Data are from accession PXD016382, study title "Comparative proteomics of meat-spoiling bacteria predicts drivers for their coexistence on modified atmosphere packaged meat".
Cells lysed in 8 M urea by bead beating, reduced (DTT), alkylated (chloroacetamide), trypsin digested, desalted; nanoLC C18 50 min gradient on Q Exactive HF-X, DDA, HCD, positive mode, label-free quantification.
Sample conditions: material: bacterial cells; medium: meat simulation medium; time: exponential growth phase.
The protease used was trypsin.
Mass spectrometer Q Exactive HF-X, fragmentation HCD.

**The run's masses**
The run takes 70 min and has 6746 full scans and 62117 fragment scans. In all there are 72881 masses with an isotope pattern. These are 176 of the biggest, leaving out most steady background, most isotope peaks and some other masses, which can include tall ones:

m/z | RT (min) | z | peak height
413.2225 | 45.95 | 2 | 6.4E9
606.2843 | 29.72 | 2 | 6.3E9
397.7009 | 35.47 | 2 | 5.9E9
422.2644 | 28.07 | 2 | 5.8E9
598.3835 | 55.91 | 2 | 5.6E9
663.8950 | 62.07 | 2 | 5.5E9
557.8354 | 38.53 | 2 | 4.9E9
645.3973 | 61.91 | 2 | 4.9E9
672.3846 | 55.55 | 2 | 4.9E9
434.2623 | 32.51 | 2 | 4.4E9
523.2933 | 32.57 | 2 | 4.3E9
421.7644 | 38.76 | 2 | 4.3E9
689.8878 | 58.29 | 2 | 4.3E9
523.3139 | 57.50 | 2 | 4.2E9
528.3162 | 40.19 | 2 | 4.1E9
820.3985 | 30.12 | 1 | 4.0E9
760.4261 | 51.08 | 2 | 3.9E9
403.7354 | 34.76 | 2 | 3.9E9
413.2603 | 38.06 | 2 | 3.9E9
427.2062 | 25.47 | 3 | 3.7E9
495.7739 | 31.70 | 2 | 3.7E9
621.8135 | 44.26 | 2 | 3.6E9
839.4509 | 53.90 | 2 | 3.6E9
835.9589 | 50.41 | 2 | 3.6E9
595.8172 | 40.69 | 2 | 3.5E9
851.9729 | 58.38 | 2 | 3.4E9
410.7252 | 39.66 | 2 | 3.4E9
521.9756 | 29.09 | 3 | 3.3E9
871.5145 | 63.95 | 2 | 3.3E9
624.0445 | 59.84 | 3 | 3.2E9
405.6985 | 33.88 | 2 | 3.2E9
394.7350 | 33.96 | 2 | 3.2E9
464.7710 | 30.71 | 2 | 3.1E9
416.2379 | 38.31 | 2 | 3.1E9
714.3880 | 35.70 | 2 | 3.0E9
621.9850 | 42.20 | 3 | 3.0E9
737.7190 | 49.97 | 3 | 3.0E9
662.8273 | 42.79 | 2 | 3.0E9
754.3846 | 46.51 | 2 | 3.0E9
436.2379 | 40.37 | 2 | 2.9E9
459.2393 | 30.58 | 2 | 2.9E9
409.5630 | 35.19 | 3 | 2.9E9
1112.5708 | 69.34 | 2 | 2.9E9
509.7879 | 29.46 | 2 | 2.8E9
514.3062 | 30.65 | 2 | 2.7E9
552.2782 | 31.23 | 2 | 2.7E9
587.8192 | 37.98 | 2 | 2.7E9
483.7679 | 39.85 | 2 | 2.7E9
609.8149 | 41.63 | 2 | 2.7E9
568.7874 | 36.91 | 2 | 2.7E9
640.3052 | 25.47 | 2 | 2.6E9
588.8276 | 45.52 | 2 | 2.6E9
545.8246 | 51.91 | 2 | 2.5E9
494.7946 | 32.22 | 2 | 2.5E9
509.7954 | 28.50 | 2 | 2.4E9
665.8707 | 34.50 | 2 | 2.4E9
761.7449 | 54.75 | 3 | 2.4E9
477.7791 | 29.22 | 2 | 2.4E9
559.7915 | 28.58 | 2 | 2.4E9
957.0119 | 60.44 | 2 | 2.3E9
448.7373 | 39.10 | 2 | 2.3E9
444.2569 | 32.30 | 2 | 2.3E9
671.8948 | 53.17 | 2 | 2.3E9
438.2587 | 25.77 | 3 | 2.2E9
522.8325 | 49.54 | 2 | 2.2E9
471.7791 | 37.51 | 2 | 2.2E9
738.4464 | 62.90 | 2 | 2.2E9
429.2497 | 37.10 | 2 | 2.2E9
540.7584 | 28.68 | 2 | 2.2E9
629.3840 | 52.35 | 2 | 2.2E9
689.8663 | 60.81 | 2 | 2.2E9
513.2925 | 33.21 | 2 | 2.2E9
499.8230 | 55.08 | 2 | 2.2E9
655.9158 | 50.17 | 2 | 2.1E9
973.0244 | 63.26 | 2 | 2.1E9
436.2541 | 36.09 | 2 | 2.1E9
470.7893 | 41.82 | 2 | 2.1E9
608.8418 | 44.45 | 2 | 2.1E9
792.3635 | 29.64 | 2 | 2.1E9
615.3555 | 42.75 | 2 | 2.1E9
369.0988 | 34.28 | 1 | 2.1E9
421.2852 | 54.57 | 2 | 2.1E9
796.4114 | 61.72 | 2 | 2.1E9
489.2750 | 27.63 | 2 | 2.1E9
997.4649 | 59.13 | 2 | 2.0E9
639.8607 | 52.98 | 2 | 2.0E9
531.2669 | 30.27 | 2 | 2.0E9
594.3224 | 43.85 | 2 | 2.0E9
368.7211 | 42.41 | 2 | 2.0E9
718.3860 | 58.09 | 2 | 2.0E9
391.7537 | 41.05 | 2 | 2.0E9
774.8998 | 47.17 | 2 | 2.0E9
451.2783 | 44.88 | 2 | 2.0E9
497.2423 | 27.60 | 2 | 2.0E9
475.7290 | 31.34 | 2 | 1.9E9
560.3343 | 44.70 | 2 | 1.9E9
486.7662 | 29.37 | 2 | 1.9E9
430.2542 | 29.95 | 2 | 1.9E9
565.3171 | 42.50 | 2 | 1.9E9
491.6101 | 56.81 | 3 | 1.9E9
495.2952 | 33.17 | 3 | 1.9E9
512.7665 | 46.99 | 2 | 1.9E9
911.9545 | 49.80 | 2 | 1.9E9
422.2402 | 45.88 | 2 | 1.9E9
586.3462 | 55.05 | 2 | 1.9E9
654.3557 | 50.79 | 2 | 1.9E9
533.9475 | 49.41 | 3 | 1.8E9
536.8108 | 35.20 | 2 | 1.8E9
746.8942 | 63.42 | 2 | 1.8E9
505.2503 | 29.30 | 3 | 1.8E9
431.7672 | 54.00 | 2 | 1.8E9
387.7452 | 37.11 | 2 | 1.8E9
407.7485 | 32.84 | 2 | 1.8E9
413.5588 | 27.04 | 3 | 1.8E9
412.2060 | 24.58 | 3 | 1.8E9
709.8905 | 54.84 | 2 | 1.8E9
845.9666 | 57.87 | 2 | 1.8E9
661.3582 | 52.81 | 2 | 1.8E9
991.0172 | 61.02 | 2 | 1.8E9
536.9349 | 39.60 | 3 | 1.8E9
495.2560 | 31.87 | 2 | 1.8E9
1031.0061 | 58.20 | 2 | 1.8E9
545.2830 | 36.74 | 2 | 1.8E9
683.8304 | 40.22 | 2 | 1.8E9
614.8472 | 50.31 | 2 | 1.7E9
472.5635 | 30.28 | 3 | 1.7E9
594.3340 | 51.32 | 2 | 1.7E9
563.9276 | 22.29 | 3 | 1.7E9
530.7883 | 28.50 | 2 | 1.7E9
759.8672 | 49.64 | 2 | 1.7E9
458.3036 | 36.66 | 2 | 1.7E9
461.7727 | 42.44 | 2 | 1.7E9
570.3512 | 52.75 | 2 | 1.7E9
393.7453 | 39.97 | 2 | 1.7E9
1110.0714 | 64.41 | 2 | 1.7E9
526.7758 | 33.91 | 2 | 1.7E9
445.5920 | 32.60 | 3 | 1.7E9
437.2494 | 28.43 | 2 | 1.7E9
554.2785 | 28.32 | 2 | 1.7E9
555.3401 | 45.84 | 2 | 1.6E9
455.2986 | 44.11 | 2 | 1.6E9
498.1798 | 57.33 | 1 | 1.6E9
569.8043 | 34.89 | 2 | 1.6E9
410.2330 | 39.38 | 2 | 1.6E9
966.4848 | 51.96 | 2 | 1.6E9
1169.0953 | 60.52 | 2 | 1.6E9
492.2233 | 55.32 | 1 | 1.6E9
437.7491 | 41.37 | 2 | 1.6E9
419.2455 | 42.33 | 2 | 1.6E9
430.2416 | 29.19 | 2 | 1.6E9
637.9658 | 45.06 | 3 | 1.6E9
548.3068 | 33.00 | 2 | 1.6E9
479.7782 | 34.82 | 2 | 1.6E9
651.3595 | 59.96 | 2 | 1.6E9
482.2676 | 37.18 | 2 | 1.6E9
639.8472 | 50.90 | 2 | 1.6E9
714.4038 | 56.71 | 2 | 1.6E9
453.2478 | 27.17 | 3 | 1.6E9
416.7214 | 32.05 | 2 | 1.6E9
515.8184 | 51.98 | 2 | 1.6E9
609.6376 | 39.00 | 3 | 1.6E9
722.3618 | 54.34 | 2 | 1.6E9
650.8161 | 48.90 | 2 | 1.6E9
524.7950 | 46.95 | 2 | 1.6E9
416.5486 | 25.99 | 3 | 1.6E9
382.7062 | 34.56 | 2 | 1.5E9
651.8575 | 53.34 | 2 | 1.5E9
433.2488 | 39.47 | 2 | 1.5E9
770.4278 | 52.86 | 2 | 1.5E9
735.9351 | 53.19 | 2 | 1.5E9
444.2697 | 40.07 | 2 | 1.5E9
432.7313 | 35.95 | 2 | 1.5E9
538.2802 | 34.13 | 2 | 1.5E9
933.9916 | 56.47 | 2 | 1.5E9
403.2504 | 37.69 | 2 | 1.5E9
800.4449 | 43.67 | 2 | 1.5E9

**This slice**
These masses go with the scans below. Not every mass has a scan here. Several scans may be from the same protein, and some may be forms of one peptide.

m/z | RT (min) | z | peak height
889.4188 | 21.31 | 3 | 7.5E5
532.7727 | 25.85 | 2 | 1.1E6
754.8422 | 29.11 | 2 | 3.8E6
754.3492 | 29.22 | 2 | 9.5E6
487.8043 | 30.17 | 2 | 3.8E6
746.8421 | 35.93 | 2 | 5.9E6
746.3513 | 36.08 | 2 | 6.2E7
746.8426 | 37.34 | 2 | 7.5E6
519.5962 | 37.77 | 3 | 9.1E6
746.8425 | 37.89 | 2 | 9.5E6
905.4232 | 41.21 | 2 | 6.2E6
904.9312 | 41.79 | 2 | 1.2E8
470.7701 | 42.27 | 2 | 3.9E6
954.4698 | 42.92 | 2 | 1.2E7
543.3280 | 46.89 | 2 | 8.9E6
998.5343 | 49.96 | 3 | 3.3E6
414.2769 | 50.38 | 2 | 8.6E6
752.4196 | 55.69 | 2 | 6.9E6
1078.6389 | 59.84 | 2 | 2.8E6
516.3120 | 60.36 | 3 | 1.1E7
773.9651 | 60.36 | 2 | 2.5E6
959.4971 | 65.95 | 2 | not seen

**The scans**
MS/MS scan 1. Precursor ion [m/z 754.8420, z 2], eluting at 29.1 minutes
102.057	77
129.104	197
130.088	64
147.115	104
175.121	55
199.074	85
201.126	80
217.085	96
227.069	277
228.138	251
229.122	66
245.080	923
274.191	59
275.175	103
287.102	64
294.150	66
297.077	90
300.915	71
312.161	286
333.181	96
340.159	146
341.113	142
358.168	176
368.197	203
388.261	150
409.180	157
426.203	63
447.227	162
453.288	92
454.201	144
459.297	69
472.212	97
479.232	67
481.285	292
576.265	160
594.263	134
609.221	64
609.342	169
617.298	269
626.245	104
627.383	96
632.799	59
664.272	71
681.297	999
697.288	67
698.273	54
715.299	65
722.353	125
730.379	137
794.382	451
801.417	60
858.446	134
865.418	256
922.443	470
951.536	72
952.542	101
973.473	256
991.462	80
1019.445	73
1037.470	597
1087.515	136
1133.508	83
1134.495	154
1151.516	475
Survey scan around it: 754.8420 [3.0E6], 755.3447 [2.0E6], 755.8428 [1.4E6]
Match: EDINN[Deamidated]GAISM[Oxidation]NGEK
Reliability: confident
Peaks accounted for: a1 (102.057); y1-H2O (129.104); y1-NH3 (130.088); y1 (147.115); internal IS (201.126); a2 (217.085); b2-H2O (227.069); internal IN (228.138); internal DI (229.122); b2 (245.080); internal NN[Deamidated]G (287.102); y3 (333.181); b3-H2O (340.159); b3 (358.168); y4 (447.227); b4-H2O (454.201); b4 (472.212); y11²⁺ (576.265); y5 (594.263); y6-CH4SO (617.298); b6-H2O (626.245); y12²⁺ (632.799); y6-NH3 (664.272); y6 (681.297); b7-H2O (697.288); b7-NH3 (698.273); b7 (715.299); y7-CH4SO (730.379); y7 (794.382); y8-CH4SO (801.417); y9-CH4SO (858.446); y8 (865.418); y9 (922.443); y10-CH4SO (973.473); y10 (1037.470); y11-CH4SO (1087.515); y11-H2O (1133.508); y11-NH3 (1134.495); y11 (1151.516)

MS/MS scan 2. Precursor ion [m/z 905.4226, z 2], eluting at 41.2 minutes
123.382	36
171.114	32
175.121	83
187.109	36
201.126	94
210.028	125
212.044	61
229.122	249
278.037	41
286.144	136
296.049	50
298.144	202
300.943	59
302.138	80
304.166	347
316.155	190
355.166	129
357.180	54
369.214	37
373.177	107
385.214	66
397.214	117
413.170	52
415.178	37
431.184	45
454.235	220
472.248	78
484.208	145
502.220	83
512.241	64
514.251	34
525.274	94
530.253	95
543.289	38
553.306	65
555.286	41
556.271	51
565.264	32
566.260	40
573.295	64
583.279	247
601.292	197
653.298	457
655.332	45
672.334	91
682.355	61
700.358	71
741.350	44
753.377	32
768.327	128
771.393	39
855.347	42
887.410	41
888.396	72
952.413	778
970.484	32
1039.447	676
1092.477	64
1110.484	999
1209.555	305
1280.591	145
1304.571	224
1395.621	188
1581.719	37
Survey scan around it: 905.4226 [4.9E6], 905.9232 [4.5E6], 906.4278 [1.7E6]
Match: VESVDAVASPSN[Deamidated]SFDER
Reliability: confident
Peaks accounted for: internal AV (171.114); y1 (175.121); internal SV (187.109); a2 (201.126); b2 (229.122); internal VDA (286.144); b3-H2O (298.144); internal SVD (302.138); y2 (304.166); b3 (316.155); internal DAVA (357.180); internal SVDA (373.177); internal VDAV (385.214); b4-H2O (397.214); internal ESVD (431.184); b5-H2O (512.241); b5 (530.253); y4 (566.260); a6 (573.295); b6-H2O (583.279); b6 (601.292); y5 (653.298); b7-H2O (682.355); b7 (700.358); y6 (768.327); b8 (771.393); y8 (952.413); y9 (1039.447); y10-H2O (1092.477); y10 (1110.484); y11 (1209.555); y12 (1280.591); y13 (1395.621); y15 (1581.719)

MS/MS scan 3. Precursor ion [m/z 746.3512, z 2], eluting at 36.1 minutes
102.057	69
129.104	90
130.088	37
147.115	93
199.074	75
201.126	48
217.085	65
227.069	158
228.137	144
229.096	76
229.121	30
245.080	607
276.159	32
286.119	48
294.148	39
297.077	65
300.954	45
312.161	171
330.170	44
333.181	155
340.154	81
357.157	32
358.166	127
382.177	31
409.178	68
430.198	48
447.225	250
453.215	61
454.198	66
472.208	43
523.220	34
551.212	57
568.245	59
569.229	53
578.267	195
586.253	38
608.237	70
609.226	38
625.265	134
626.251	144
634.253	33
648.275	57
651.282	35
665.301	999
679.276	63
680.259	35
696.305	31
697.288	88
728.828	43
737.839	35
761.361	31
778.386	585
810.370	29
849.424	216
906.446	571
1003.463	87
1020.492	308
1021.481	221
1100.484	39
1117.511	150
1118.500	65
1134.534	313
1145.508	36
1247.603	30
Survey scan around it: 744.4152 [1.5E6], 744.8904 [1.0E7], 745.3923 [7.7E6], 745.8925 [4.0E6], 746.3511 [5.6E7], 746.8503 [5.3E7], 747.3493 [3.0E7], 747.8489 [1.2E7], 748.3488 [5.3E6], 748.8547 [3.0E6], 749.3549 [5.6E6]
Relative to scan 1, the neutral mass is about 16.98 Da lighter. Shared peaks include that scan's b2, b3, b4, y1, y3 and y4. Shifted by that mass: scan 1's y10 to 1020.492, y11 to 1134.534.
Match: EDINNGAISMNGEK
Reliability: confident
Peaks accounted for: a1 (102.057); y1-H2O (129.104); y1-NH3 (130.088); y1 (147.115); internal IS (201.126); a2 (217.085); b2-H2O (227.069); internal IN (228.137); internal NN (229.096); internal DI (229.121); b2 (245.080); y2 (276.159); internal NNG (286.119); a3 (330.170); y3 (333.181); b3-H2O (340.154); internal NNGA (357.157); b3 (358.166); y4-NH3 (430.198); y4 (447.225); b4-H2O (454.198); b4 (472.208); b5-H2O (568.245); b5-NH3 (569.229); y5 (578.267); b5 (586.253); b6-H2O (625.265); b6-NH3 (626.251); y6-NH3 (648.275); y6 (665.301); b7-H2O (696.305); b7-NH3 (697.288); parent-NH3²⁺ (737.839); y7-NH3 (761.361); y7 (778.386); b8-NH3 (810.370); y8 (849.424); y9 (906.446); y10-NH3 (1003.463); y10 (1020.492); y11-NH3 (1117.511); y11 (1134.534)

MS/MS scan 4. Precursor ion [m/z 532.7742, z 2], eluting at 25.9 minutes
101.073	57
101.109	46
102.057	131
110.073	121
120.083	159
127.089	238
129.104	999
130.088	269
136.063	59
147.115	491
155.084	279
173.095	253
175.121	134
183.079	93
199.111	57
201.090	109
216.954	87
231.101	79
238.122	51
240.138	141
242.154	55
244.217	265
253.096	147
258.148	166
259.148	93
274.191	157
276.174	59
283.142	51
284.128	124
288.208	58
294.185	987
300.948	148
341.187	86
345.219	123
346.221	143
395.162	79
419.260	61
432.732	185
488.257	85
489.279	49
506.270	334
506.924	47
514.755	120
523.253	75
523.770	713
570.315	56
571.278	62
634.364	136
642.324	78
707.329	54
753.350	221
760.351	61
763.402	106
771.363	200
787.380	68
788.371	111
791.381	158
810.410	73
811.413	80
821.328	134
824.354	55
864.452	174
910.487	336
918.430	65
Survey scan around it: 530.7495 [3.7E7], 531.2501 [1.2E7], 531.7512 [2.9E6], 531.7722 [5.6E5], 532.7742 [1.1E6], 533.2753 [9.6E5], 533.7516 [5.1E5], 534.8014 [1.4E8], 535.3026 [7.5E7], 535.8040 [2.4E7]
Match: EATEKPDFK
Reliability: confident
Peaks accounted for: imm. K (101.109); a1 (102.057); imm. F (120.083); y1-H2O (129.104); y1-NH3 (130.088); y1 (147.115); a2 (173.095); b2-H2O (183.079); b2 (201.090); internal TE (231.101); internal EK-H2O (240.138); internal EK (258.148); y2-H2O (276.174); b3-H2O (284.128); y2 (294.185); internal KPD (341.187); y7²⁺ (432.732); y4-H2O (488.257); y4 (506.270); parent-H2O²⁺ (523.770); y5 (634.364); b7-H2O (753.350); y6 (763.402); b7 (771.363); y7 (864.452); b8 (918.430)

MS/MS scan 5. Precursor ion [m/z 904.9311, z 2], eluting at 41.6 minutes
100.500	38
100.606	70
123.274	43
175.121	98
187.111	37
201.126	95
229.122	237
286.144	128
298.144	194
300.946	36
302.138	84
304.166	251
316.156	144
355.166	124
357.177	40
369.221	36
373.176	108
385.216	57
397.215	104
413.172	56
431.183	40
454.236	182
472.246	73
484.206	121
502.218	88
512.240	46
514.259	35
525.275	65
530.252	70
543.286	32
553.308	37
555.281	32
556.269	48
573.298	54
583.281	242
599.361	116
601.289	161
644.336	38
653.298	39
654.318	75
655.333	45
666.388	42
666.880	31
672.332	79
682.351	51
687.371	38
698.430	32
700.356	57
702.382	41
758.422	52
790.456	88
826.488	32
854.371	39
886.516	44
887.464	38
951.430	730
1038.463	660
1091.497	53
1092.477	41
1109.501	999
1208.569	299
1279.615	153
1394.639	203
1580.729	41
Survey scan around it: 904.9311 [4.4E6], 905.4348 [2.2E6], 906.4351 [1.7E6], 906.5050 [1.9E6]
Against scan 2, the neutral mass is about 0.98 Da lighter. The peaks in common include scan 2's b2, b3, b5, b6, b7, y1, y2 and y5. Moved by the same mass: that scan's y8 to 951.430, y9 to 1038.463, y10 to 1109.501, y11 to 1208.569, y12 to 1279.615.
Match: VESVDAVASPSNSFDER
Reliability: confident
Peaks accounted for: y1 (175.121); internal SV (187.111); a2 (201.126); b2 (229.122); internal VDA (286.144); b3-H2O (298.144); internal SVD (302.138); y2 (304.166); b3 (316.156); internal SVDA (373.176); internal VDAV (385.216); b4-H2O (397.215); internal ESVD (431.183); b5-H2O (512.240); b5 (530.252); a6 (573.298); b6-H2O (583.281); b6 (601.289); y5 (653.298); b7-H2O (682.351); b7 (700.356); y7 (854.371); y8 (951.430); y9 (1038.463); y10-H2O (1091.497); y10-NH3 (1092.477); y10 (1109.501); y11 (1208.569); y12 (1279.615); y13 (1394.639); y15 (1580.729)

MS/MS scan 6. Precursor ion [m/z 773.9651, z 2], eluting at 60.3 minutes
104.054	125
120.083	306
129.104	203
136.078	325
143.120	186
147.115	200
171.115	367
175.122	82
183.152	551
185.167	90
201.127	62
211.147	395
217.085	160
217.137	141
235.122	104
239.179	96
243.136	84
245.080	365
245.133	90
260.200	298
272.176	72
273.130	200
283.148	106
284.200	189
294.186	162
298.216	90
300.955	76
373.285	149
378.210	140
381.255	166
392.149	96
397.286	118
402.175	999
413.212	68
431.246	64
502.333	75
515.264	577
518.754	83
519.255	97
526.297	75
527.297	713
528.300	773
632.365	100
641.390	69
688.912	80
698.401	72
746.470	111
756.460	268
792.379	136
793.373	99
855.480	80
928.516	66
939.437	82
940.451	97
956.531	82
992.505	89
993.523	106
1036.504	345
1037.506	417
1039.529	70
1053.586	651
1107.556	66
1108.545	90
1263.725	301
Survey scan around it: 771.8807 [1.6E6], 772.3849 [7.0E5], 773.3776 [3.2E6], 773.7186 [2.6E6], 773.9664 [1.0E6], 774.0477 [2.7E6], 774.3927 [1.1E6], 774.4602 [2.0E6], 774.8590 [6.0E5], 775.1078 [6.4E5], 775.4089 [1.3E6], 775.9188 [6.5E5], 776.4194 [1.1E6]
Match: GILPLPTDVIPHFK
Reliability: confident
Peaks accounted for: imm. F (120.083); y1-H2O (129.104); a2 (143.120); y1 (147.115); b2 (171.115); b3 (284.200); y2 (294.186); b4 (381.255); y3 (431.246); internal PTDVI (526.297); y9²⁺ (527.297); y4 (528.300); y11²⁺ (632.365); y5 (641.390); y12²⁺ (688.912); y7 (855.480); y8 (956.531); y9 (1053.586); y11 (1263.725)

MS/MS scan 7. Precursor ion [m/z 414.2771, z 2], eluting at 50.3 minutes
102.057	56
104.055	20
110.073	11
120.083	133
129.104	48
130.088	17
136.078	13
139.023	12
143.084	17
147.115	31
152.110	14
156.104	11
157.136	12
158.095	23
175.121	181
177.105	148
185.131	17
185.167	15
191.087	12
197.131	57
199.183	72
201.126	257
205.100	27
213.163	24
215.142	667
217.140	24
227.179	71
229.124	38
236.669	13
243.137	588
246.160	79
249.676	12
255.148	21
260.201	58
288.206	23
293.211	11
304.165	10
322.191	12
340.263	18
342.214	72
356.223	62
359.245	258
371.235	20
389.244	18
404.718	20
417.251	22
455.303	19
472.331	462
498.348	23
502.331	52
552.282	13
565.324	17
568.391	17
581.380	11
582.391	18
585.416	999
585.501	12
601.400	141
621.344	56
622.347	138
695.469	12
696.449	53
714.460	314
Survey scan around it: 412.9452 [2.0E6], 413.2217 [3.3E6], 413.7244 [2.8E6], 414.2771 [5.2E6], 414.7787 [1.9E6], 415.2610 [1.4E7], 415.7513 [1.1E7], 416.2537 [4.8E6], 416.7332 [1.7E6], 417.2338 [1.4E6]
Match: LEILLAR
Reliability: confident
Peaks accounted for: imm. E (102.057); internal LA-CO (157.136); y1-NH3 (158.095); y1 (175.121); internal LA (185.131); internal IL-CO (199.183); a2 (215.142); internal IL (227.179); y4²⁺ (236.669); b2 (243.137); y2 (246.160); y5²⁺ (293.211); internal ILL (340.263); b3 (356.223); y3 (359.245); y4-NH3 (455.303); y4 (472.331); y5-NH3 (568.391); b5 (582.391); y5 (585.416); y6-H2O (696.449); y6 (714.460)

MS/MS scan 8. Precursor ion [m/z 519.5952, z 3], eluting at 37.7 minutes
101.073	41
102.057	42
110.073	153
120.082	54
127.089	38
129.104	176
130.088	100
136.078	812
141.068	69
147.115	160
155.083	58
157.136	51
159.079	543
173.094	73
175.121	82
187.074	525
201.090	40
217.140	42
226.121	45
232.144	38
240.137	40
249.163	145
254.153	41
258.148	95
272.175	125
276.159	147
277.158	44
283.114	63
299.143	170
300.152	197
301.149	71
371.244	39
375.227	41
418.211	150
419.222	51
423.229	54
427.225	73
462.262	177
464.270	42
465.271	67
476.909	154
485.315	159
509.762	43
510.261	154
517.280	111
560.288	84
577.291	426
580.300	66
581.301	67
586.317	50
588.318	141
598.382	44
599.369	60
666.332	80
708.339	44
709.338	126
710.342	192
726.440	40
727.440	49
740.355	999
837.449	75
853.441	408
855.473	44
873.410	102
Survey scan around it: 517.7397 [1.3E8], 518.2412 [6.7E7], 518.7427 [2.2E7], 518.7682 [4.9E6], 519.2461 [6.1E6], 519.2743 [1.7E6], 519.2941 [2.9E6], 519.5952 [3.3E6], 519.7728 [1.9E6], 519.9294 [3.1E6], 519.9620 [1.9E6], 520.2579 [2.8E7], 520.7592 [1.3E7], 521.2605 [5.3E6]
Match: AGPC[Carbamidomethyl]GESLYHPQLK
Reliability: fairly confident
Peaks accounted for: a2 (101.073); imm. E (102.057); imm. H (110.073); y1-H2O (129.104); y1-NH3 (130.088); imm. Y (136.078); y1 (147.115); b3 (226.121); y12³⁺ (476.909); y4 (485.315); y10²⁺ (586.317); y11²⁺ (666.332)
Likely interfering peptide: DALYDSVEK, 2+, precursor 520.26. Ions: b2 (187.074); y2 (276.159); y3 (375.227); y4 (462.262); y5 (577.291); y6 (740.355); y7 (853.441)

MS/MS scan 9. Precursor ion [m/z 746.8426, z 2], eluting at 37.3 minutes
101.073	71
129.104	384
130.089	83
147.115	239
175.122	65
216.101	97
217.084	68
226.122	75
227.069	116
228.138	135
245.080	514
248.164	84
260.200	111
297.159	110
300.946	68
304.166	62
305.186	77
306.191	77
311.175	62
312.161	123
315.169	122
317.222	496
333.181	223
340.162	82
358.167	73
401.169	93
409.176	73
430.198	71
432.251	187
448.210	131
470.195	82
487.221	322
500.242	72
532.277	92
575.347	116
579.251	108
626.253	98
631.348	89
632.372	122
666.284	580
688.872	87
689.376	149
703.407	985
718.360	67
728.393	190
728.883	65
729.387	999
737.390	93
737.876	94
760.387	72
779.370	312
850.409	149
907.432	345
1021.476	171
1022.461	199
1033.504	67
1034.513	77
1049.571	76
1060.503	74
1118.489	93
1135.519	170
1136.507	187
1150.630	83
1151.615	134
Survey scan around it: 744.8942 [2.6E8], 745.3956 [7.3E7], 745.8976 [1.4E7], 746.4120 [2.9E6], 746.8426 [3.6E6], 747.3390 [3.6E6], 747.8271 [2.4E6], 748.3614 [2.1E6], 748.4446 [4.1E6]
Against scan 3, this peptide measures about 0.98 Da heavier. The peaks in common include that scan's b2, b3, y1 and y3. Moved by the same mass: that scan's y4 to 448.210, y5 to 579.251, y6 to 666.284, y7 to 779.370, y8 to 850.409.
Match: EDINNGAISMN[Deamidated]GEK
Reliability: confident
Peaks accounted for: y1-H2O (129.104); y1-NH3 (130.089); y1 (147.115); a2 (217.084); b2-H2O (227.069); b2 (245.080); y3-H2O (315.169); y3 (333.181); b3 (358.167); y4-H2O (430.198); y4 (448.210); y5 (579.251); b6-NH3 (626.253); y6 (666.284); y7 (779.370); y8 (850.409); y9 (907.432); y10 (1021.476); y11-NH3 (1118.489); y11 (1135.519)

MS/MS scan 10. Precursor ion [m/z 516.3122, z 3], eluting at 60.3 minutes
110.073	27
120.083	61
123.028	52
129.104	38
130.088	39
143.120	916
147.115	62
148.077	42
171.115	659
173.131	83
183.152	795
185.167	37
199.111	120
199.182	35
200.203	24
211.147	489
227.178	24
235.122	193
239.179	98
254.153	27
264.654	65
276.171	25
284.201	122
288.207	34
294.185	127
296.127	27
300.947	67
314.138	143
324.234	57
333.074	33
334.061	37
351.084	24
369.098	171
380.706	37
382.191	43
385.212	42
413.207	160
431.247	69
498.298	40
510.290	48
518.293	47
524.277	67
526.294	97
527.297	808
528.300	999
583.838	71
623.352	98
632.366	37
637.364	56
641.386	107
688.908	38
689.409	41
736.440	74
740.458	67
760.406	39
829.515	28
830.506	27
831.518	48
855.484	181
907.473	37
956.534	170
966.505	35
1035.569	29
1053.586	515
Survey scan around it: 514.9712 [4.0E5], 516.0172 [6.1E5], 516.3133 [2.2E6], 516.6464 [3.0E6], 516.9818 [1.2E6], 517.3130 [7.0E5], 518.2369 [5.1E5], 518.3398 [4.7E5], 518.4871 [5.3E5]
Same neutral mass as scan 6, in a different charge state and at about the same time. The peaks in common include scan 6's y4, y5, y7, y8, y9, y9²⁺, y11²⁺ and y12²⁺.
Match: GILPLPTDVIPHFK
Reliability: confident
Peaks accounted for: imm. H (110.073); imm. F (120.083); y1-H2O (129.104); y1-NH3 (130.088); a2 (143.120); y1 (147.115); b2 (171.115); internal LP-CO (183.152); internal PT (199.111); internal IL-CO (199.182); internal LP (211.147); internal IL (227.178); internal PH (235.122); y4²⁺ (264.654); b3 (284.201); y2 (294.185); internal PTD-H2O (296.127); internal PTD (314.138); internal ILP (324.234); internal PHF (382.191); internal PTDV (413.207); y3 (431.247); y4-H2O (510.290); y9-H2O²⁺ (518.293); internal PLPTD (524.277); internal PTDVI (526.294); y9²⁺ (527.297); y4 (528.300); y10²⁺ (583.838); internal PLPTDV (623.352); y11²⁺ (632.366); y5 (641.386); y12²⁺ (688.908); y12²⁺+i (689.409); y13-H2O²⁺ (736.440); y6 (740.458); y7 (855.484); y8 (956.534); y9-H2O (1035.569); y9 (1053.586)

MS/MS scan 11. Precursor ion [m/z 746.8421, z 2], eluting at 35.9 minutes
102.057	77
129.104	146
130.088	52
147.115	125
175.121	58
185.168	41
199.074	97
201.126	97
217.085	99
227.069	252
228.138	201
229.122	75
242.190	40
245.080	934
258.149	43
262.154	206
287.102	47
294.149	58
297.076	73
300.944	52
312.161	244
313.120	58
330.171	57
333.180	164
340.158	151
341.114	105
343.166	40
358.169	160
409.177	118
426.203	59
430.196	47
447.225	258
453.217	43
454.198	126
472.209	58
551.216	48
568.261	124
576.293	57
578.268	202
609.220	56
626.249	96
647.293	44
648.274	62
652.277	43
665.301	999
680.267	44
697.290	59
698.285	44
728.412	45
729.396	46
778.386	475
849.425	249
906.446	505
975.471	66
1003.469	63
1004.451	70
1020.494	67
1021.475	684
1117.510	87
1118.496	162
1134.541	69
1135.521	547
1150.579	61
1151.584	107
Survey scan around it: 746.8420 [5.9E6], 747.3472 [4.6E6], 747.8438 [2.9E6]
Same precursor as scan 9. A modification may sit on another residue here, which would move the fragments between the two sites. Shared peaks include that scan's b2, b3, y1, y3, y10 and y11.
Match: EDINN[Deamidated]GAISMNGEK
Reliability: confident
Peaks accounted for: a1 (102.057); y1-H2O (129.104); y1-NH3 (130.088); y1 (147.115); internal IS (201.126); a2 (217.085); b2-H2O (227.069); internal IN (228.138); internal DI (229.122); b2 (245.080); y2-H2O (258.149); internal NN[Deamidated]G (287.102); a3 (330.171); y3 (333.180); b3-H2O (340.158); internal DIN (343.166); b3 (358.169); y4-NH3 (430.196); y4 (447.225); b4-H2O (454.198); b4 (472.209); y11²⁺ (568.261); y5 (578.268); b6-H2O (626.249); y6-H2O (647.293); y6-NH3 (648.274); y6 (665.301); b7-H2O (697.290); y7 (778.386); y8 (849.425); y9 (906.446); y10-H2O (1003.469); y10-NH3 (1004.451); y10 (1021.475); y11-H2O (1117.510); y11-NH3 (1118.496); y11 (1135.521)

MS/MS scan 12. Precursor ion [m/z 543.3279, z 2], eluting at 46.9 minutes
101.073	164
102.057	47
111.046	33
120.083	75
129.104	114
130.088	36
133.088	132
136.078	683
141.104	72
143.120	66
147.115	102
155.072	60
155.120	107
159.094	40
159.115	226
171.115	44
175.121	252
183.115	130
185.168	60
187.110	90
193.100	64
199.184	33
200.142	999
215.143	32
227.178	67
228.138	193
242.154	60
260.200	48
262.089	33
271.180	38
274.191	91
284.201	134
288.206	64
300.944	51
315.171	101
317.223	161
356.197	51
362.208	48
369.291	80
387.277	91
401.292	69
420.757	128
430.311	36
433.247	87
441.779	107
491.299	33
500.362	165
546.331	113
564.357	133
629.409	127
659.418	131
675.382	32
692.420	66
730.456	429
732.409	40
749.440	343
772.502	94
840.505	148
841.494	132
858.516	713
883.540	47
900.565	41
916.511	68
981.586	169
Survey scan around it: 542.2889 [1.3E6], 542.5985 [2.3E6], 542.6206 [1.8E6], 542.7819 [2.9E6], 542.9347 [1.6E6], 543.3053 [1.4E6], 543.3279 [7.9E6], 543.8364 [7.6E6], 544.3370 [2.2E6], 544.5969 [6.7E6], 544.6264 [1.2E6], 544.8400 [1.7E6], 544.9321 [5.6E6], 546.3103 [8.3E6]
Match: not identified

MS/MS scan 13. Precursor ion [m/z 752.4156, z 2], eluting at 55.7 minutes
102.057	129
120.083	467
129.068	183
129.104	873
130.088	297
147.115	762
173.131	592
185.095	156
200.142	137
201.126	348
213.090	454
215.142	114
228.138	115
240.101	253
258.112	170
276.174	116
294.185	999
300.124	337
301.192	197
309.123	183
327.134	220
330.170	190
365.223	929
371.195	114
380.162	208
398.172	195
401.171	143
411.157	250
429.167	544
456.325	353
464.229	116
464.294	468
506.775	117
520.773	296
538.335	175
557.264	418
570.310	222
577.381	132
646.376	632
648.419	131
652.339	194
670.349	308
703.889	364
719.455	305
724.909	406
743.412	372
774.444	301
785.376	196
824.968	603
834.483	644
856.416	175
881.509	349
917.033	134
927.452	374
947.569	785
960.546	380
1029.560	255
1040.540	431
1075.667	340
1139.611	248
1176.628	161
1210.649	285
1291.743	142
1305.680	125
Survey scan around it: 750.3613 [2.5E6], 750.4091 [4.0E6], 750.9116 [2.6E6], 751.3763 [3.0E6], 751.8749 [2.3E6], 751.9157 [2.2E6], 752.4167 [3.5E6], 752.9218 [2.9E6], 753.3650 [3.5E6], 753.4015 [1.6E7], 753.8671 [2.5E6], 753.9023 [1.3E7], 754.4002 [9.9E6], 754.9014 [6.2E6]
Match: NLVNDIEIDIAFK
Reliability: tentative
Peaks accounted for: imm. E (102.057); imm. F (120.083); y1-H2O (129.104); y1-NH3 (130.088); y1 (147.115); a2 (200.142); b2 (228.138); y2-H2O (276.174); y2 (294.185); y3 (365.223); b6-NH3 (652.339); parent-H2O²⁺ (743.412); b10 (1139.611); b11 (1210.649)
Likely interfering peptide: SIEFSEDELPLVK, 2+, precursor 753.40. Ions: b2 (201.126); b3 (330.170); y4 (456.325); y9 (1029.560); y10 (1176.628); y11 (1305.680)

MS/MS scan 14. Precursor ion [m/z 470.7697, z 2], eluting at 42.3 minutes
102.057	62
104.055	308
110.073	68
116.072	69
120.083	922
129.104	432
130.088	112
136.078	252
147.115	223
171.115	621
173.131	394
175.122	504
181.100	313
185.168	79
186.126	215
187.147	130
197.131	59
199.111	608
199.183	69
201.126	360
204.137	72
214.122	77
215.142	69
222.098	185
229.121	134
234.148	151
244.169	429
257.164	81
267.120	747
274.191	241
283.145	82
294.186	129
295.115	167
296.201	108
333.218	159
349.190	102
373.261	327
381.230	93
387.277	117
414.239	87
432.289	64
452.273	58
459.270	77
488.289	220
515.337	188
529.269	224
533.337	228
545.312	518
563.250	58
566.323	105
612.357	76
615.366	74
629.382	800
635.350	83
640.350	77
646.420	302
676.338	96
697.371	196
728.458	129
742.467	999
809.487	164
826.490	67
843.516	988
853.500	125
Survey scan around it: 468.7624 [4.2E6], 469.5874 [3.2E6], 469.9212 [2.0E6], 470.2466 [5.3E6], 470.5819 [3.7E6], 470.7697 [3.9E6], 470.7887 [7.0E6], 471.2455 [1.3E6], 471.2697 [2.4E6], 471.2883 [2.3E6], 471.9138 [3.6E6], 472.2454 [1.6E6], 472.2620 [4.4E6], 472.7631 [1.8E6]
Match: MYITVVSK
Reliability: confident
Peaks accounted for: imm. M (104.055); y1-H2O (129.104); y1-NH3 (130.088); imm. Y (136.078); y1 (147.115); y2 (234.148); a2 (267.120); b2 (295.115); y3 (333.218); y4 (432.289); y5 (533.337); y6 (646.420); y7 (809.487)
Likely interfering peptide: DGKIDFSTGDVVR, 3+, precursor 470.25. Ions: y1 (175.122); y2 (274.191); y3 (373.261); b4 (414.239); y4 (488.289); b5 (529.269); y5 (545.312); b6 (676.338)

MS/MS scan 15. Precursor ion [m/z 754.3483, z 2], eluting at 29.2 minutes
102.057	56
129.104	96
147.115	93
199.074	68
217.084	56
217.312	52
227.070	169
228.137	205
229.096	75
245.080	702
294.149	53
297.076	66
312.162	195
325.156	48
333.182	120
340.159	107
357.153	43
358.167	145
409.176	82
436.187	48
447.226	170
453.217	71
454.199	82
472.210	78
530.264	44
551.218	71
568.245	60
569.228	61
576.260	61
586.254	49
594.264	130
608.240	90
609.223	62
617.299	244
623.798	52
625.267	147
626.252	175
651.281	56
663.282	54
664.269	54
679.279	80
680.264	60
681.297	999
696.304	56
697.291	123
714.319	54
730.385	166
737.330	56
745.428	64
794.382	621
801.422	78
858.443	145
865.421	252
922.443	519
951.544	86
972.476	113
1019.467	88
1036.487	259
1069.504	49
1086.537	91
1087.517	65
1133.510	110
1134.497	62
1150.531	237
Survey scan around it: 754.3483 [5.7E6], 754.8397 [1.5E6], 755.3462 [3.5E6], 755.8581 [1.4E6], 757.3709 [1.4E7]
Against scan 1, this peptide measures about 0.99 Da lighter. Recurring here: scan 1's y1, y3, y4, y5, y6, y7, y8 and y9. Moved by the same mass: that scan's b7 to 714.319, y10 to 1036.487, y11 to 1150.531.
Match: EDINNGAISM[Oxidation]NGEK
Reliability: confident
Peaks accounted for: a1 (102.057); y1-H2O (129.104); y1 (147.115); a2 (217.084); b2-H2O (227.070); internal IN (228.137); internal NN (229.096); b2 (245.080); y3 (333.182); b3-H2O (340.159); b3 (358.167); y4 (447.226); y9-NH3²⁺ (453.217); b4-H2O (454.199); b4 (472.210); y5-CH4SO (530.264); b5-H2O (568.245); b5-NH3 (569.228); b5 (586.254); y5 (594.264); y6-CH4SO (617.299); y12-NH3²⁺ (623.798); b6-H2O (625.267); b6-NH3 (626.252); y6-H2O (663.282); y6-NH3 (664.269); y6 (681.297); b7-H2O (696.304); b7-NH3 (697.291); b7 (714.319); y7-CH4SO (730.385); y7 (794.382); y8-CH4SO (801.422); y9-CH4SO (858.443); y8 (865.421); y9 (922.443); y10-NH3 (1019.467); y10 (1036.487); y11-CH4SO (1086.537); y11-NH3 (1133.510); y11 (1150.531)

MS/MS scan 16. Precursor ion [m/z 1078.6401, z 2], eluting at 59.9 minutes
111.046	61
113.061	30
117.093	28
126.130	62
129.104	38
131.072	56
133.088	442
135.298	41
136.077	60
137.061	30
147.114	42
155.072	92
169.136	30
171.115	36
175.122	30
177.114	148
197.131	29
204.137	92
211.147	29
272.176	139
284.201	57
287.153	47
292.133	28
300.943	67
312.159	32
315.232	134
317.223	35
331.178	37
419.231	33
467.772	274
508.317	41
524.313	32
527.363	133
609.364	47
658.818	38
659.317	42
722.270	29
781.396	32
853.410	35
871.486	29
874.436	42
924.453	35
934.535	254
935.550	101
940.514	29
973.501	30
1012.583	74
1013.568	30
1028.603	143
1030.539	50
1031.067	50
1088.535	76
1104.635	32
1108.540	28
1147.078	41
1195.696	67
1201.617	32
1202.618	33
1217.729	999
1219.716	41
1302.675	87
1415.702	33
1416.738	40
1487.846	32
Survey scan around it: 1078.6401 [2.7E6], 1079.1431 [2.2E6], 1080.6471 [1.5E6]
Match: no confident match

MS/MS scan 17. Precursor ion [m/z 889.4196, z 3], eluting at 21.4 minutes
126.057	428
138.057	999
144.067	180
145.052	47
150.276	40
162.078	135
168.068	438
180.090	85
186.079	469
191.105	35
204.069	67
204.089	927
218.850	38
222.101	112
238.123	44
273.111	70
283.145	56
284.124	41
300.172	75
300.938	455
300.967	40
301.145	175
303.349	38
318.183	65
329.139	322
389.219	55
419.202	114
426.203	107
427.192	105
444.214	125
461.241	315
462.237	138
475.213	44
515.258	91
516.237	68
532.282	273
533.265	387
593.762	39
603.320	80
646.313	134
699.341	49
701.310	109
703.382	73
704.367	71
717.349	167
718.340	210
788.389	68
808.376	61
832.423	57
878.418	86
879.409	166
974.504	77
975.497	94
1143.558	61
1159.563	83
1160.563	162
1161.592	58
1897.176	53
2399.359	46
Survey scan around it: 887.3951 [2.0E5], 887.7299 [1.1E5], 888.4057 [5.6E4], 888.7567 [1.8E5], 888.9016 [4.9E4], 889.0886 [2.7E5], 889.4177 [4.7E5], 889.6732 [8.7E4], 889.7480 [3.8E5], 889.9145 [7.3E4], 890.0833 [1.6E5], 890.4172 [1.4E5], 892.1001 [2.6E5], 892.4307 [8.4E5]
Match: unknown

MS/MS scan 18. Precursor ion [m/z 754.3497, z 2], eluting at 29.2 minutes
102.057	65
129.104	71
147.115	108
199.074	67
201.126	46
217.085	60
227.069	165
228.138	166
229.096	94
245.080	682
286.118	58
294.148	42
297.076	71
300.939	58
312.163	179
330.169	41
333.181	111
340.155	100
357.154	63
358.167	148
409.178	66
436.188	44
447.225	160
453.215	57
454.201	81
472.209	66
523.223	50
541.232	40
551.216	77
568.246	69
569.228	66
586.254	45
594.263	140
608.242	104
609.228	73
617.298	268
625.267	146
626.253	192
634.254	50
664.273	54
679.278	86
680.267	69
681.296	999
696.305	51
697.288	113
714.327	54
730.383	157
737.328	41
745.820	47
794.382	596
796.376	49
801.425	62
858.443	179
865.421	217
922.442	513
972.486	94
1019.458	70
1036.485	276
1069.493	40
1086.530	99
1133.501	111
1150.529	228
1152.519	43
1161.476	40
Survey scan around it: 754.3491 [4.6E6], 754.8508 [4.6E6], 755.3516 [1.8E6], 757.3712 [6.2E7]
The same precursor as scan 15 and at about the same time. Recurring here: scan 15's y4, y5, y6, y7, y8, y9, y10 and y11.
Match: EDINNGAISM[Oxidation]NGEK
Reliability: confident
Peaks accounted for: a1 (102.057); y1-H2O (129.104); y1 (147.115); internal IS (201.126); a2 (217.085); b2-H2O (227.069); internal IN (228.138); internal NN (229.096); b2 (245.080); internal NNG (286.118); a3 (330.169); y3 (333.181); b3-H2O (340.155); internal NNGA (357.154); b3 (358.167); y4 (447.225); y9-NH3²⁺ (453.215); b4-H2O (454.201); b4 (472.209); b5-H2O (568.246); b5-NH3 (569.228); b5 (586.254); y5 (594.263); y6-CH4SO (617.298); b6-H2O (625.267); b6-NH3 (626.253); y6-NH3 (664.273); y6 (681.296); b7-H2O (696.305); b7-NH3 (697.288); y7-CH4SO (730.383); y7 (794.382); y8-CH4SO (801.425); y9-CH4SO (858.443); y8 (865.421); y9 (922.442); y10-CH4SO (972.486); y10-NH3 (1019.458); y10 (1036.485); y11-CH4SO (1086.530); y11-NH3 (1133.501); y11 (1150.529)

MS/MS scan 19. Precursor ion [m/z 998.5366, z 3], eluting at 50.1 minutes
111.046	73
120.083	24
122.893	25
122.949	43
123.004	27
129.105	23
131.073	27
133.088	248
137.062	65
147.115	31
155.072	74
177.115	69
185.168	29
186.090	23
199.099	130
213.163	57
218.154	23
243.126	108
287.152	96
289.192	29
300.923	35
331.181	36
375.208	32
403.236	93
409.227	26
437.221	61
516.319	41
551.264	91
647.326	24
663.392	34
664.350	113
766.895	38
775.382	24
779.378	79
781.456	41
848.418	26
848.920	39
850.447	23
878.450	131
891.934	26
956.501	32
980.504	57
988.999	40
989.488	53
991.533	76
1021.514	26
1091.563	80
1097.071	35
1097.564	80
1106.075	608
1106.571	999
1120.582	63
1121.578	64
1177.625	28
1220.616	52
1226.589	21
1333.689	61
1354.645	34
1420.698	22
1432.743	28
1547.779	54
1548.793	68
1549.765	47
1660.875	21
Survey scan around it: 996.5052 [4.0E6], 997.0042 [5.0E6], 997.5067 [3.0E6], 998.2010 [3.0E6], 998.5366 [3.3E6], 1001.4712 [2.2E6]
Match: [Carbamyl]-SRIQVRLGEHNIDVLEGNEQFINAAK
Reliability: fairly confident
Peaks accounted for: imm. F (120.083); y1-H2O (129.105); y1 (147.115); y2 (218.154); b2 (287.152); y3 (289.192); internal FIN (375.208); y4 (403.236); internal LGEH (437.221); y5 (516.319); y6 (663.392); y17²⁺ (956.501); b17²⁺ (980.504); y10 (1091.563); y20-H2O²⁺ (1097.071); y20-NH3²⁺ (1097.564); y20²⁺ (1106.075); y20²⁺+i (1106.571); y11 (1220.616); b11 (1333.689); y13 (1432.743); y14 (1547.779); y14+i (1548.793); b14 (1660.875)

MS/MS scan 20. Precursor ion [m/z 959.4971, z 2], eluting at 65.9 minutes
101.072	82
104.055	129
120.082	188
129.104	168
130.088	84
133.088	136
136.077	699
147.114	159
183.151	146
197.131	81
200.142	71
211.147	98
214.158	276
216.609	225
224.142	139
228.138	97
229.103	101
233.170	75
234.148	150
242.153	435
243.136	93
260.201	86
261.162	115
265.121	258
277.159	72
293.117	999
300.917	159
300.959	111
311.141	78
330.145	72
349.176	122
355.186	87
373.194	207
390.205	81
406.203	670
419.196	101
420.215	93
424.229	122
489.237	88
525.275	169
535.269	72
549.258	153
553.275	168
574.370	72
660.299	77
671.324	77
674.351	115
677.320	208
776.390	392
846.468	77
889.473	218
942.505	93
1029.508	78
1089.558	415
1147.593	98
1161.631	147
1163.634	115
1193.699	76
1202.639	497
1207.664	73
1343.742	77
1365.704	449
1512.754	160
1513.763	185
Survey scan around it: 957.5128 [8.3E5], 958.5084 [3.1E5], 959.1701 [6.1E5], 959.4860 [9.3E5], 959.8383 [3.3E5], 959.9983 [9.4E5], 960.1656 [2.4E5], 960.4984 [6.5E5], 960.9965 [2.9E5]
Match: YELFYLEALVQEADSK
Reliability: fairly confident
Peaks accounted for: imm. Q (101.072); imm. F (120.082); y1-H2O (129.104); y1-NH3 (130.088); imm. Y (136.077); y1 (147.114); internal VQ-CO (200.142); internal VQ (228.138); internal LF-CO (233.170); y2 (234.148); internal EL (243.136); internal LF (261.162); a2 (265.121); internal YL (277.159); b2 (293.117); internal FY (311.141); y3 (349.176); internal ELF (390.205); b3 (406.203); y4 (420.215); internal LFY (424.229); a4 (525.275); b4-H2O (535.269); y5 (549.258); b4 (553.275); y6-NH3 (660.299); y12-H2O²⁺ (674.351); y6 (677.320); y7 (776.390); y8 (889.473); y9-H2O (942.505); b8 (1029.508); y10 (1089.558); y11 (1202.639); y12 (1365.704)

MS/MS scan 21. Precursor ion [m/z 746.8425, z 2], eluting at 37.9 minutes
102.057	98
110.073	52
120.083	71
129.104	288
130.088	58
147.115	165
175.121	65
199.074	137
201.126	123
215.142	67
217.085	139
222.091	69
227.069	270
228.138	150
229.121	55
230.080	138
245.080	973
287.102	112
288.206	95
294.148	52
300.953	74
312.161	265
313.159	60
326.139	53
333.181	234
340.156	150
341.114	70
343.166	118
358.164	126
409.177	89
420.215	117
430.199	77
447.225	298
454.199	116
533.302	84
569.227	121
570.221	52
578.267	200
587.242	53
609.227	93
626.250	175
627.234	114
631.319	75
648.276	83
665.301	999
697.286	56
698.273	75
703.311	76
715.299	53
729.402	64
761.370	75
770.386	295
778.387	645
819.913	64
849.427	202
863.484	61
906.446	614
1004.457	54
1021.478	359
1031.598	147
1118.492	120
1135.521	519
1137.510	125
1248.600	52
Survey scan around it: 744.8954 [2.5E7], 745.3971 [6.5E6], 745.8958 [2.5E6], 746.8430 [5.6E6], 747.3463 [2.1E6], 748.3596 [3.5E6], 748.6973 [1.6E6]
Same precursor as scan 9. A modification may sit on another residue here, which would move the fragments between the two sites. Recurring here: scan 9's b2, b3, y1, y3, y10 and y11.
Match: EDINN[Deamidated]GAISMNGEK
Reliability: confident
Peaks accounted for: a1 (102.057); y1-H2O (129.104); y1-NH3 (130.088); y1 (147.115); internal IS (201.126); a2 (217.085); b2-H2O (227.069); internal IN (228.138); internal DI (229.121); internal NN[Deamidated] (230.080); b2 (245.080); internal NN[Deamidated]G (287.102); y3 (333.181); b3-H2O (340.156); internal DIN (343.166); b3 (358.164); y4-NH3 (430.199); y4 (447.225); b4-H2O (454.199); b5-H2O (569.227); y5 (578.267); b5 (587.242); b6-H2O (626.250); b6-NH3 (627.234); y6-NH3 (648.276); y6 (665.301); b7-H2O (697.286); b7-NH3 (698.273); b7 (715.299); y7 (778.387); y8 (849.427); y9 (906.446); y10-NH3 (1004.457); y10 (1021.478); y11-NH3 (1118.492); y11 (1135.521); y12 (1248.600)

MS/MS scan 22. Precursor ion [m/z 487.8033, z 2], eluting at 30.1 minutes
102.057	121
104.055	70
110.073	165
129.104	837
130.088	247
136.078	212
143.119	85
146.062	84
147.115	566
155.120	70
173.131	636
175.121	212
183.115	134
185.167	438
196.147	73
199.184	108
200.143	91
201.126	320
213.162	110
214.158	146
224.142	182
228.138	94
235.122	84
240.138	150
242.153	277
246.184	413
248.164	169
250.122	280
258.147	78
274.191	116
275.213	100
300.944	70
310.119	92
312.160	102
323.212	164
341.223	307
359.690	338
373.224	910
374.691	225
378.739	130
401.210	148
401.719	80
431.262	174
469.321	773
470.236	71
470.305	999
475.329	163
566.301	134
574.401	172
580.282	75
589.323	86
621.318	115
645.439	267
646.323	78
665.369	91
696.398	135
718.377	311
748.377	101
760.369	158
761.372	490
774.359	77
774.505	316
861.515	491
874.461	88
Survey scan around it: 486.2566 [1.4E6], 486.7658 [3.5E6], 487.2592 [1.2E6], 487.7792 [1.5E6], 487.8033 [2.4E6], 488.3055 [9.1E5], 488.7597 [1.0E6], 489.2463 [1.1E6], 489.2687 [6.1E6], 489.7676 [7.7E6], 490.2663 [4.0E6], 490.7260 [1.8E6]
Match: LSEAVSLKK
Reliability: confident
Peaks accounted for: imm. E (102.057); y1-H2O (129.104); y1-NH3 (130.088); y1 (147.115); a2 (173.131); b2-H2O (183.115); b2 (201.126); internal AVS-H2O (240.138); internal AVS (258.147); y2 (275.213); b3-H2O (312.160); y7-H2O²⁺ (378.739); b4 (401.210); y8²⁺ (431.262); y4 (475.329); y5 (574.401); y6 (645.439); y8 (861.515)

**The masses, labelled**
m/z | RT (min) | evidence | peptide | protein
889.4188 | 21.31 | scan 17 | not assigned | -
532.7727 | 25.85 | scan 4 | EATEKPDFK | YitT family protein (A0A2R8A155)
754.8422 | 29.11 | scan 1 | EDINN[Deamidated]GAISM[Oxidation]NGEK | tyrS
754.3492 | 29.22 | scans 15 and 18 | EDINNGAISM[Oxidation]NGEK | tyrS
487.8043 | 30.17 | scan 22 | LSEAVSLKK | DUF1189 domain-containing protein (A0A7Z8CWY2)
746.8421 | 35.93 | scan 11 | EDINN[Deamidated]GAISMNGEK | tyrS
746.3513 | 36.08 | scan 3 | EDINNGAISMNGEK | tyrS
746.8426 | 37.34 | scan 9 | EDINNGAISMN[Deamidated]GEK | tyrS
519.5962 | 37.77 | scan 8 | AGPC[Carbamidomethyl]GESLYHPQLK | Uncharacterized protein (A0A7Z8CWP3)
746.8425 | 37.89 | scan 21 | EDINN[Deamidated]GAISMNGEK | tyrS
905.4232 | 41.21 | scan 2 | VESVDAVASPSN[Deamidated]SFDER | tyrS
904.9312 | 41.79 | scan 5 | VESVDAVASPSNSFDER | tyrS
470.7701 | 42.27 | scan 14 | MYITVVSK | YitT family protein (A0A2R8A155)
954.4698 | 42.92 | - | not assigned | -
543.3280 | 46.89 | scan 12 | not assigned | -
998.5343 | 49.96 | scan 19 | [Carbamyl]-SRIQVRLGEHNIDVLEGNEQFINAAK | Trypsin (P00761) of Sus scrofa, a contaminant
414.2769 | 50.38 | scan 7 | LEILLAR | Uncharacterized protein (A0A7Z8CWP3)
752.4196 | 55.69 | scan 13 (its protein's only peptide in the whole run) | NLVNDIEIDIAFK (uncertain) | Mga helix-turn-helix domain-containing protein (A0A1D2KFH3), if the peptide is right (rests on one peptide)
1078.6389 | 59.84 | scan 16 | not assigned | -
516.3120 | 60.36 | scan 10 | GILPLPTDVIPHFK | Ferredoxin (A0A2R8A138)
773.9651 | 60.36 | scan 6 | GILPLPTDVIPHFK | Ferredoxin (A0A2R8A138)
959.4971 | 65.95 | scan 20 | YELFYLEALVQEADSK | YitT family protein (A0A2R8A155)

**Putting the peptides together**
- Scans 1, 2, 3, 5, 9, 11, 15, 18 and 21: 2 peptides of Tyrosine--tRNA ligase (tyrS, A0A2R8A3N8). These scans cover residues 372-402 of its 419 residues.
- Scans 4, 14 and 20: 3 peptides of YitT family protein (CKN69_10580, A0A2R8A155). These scans cover residues 6-14 and 252-275 of its 293 residues.
- Scans 7 and 8: 2 peptides of Uncharacterized protein (CKN69_12790, A0A7Z8CWP3). These scans cover residues 44-57 and 95-101 of its 115 residues.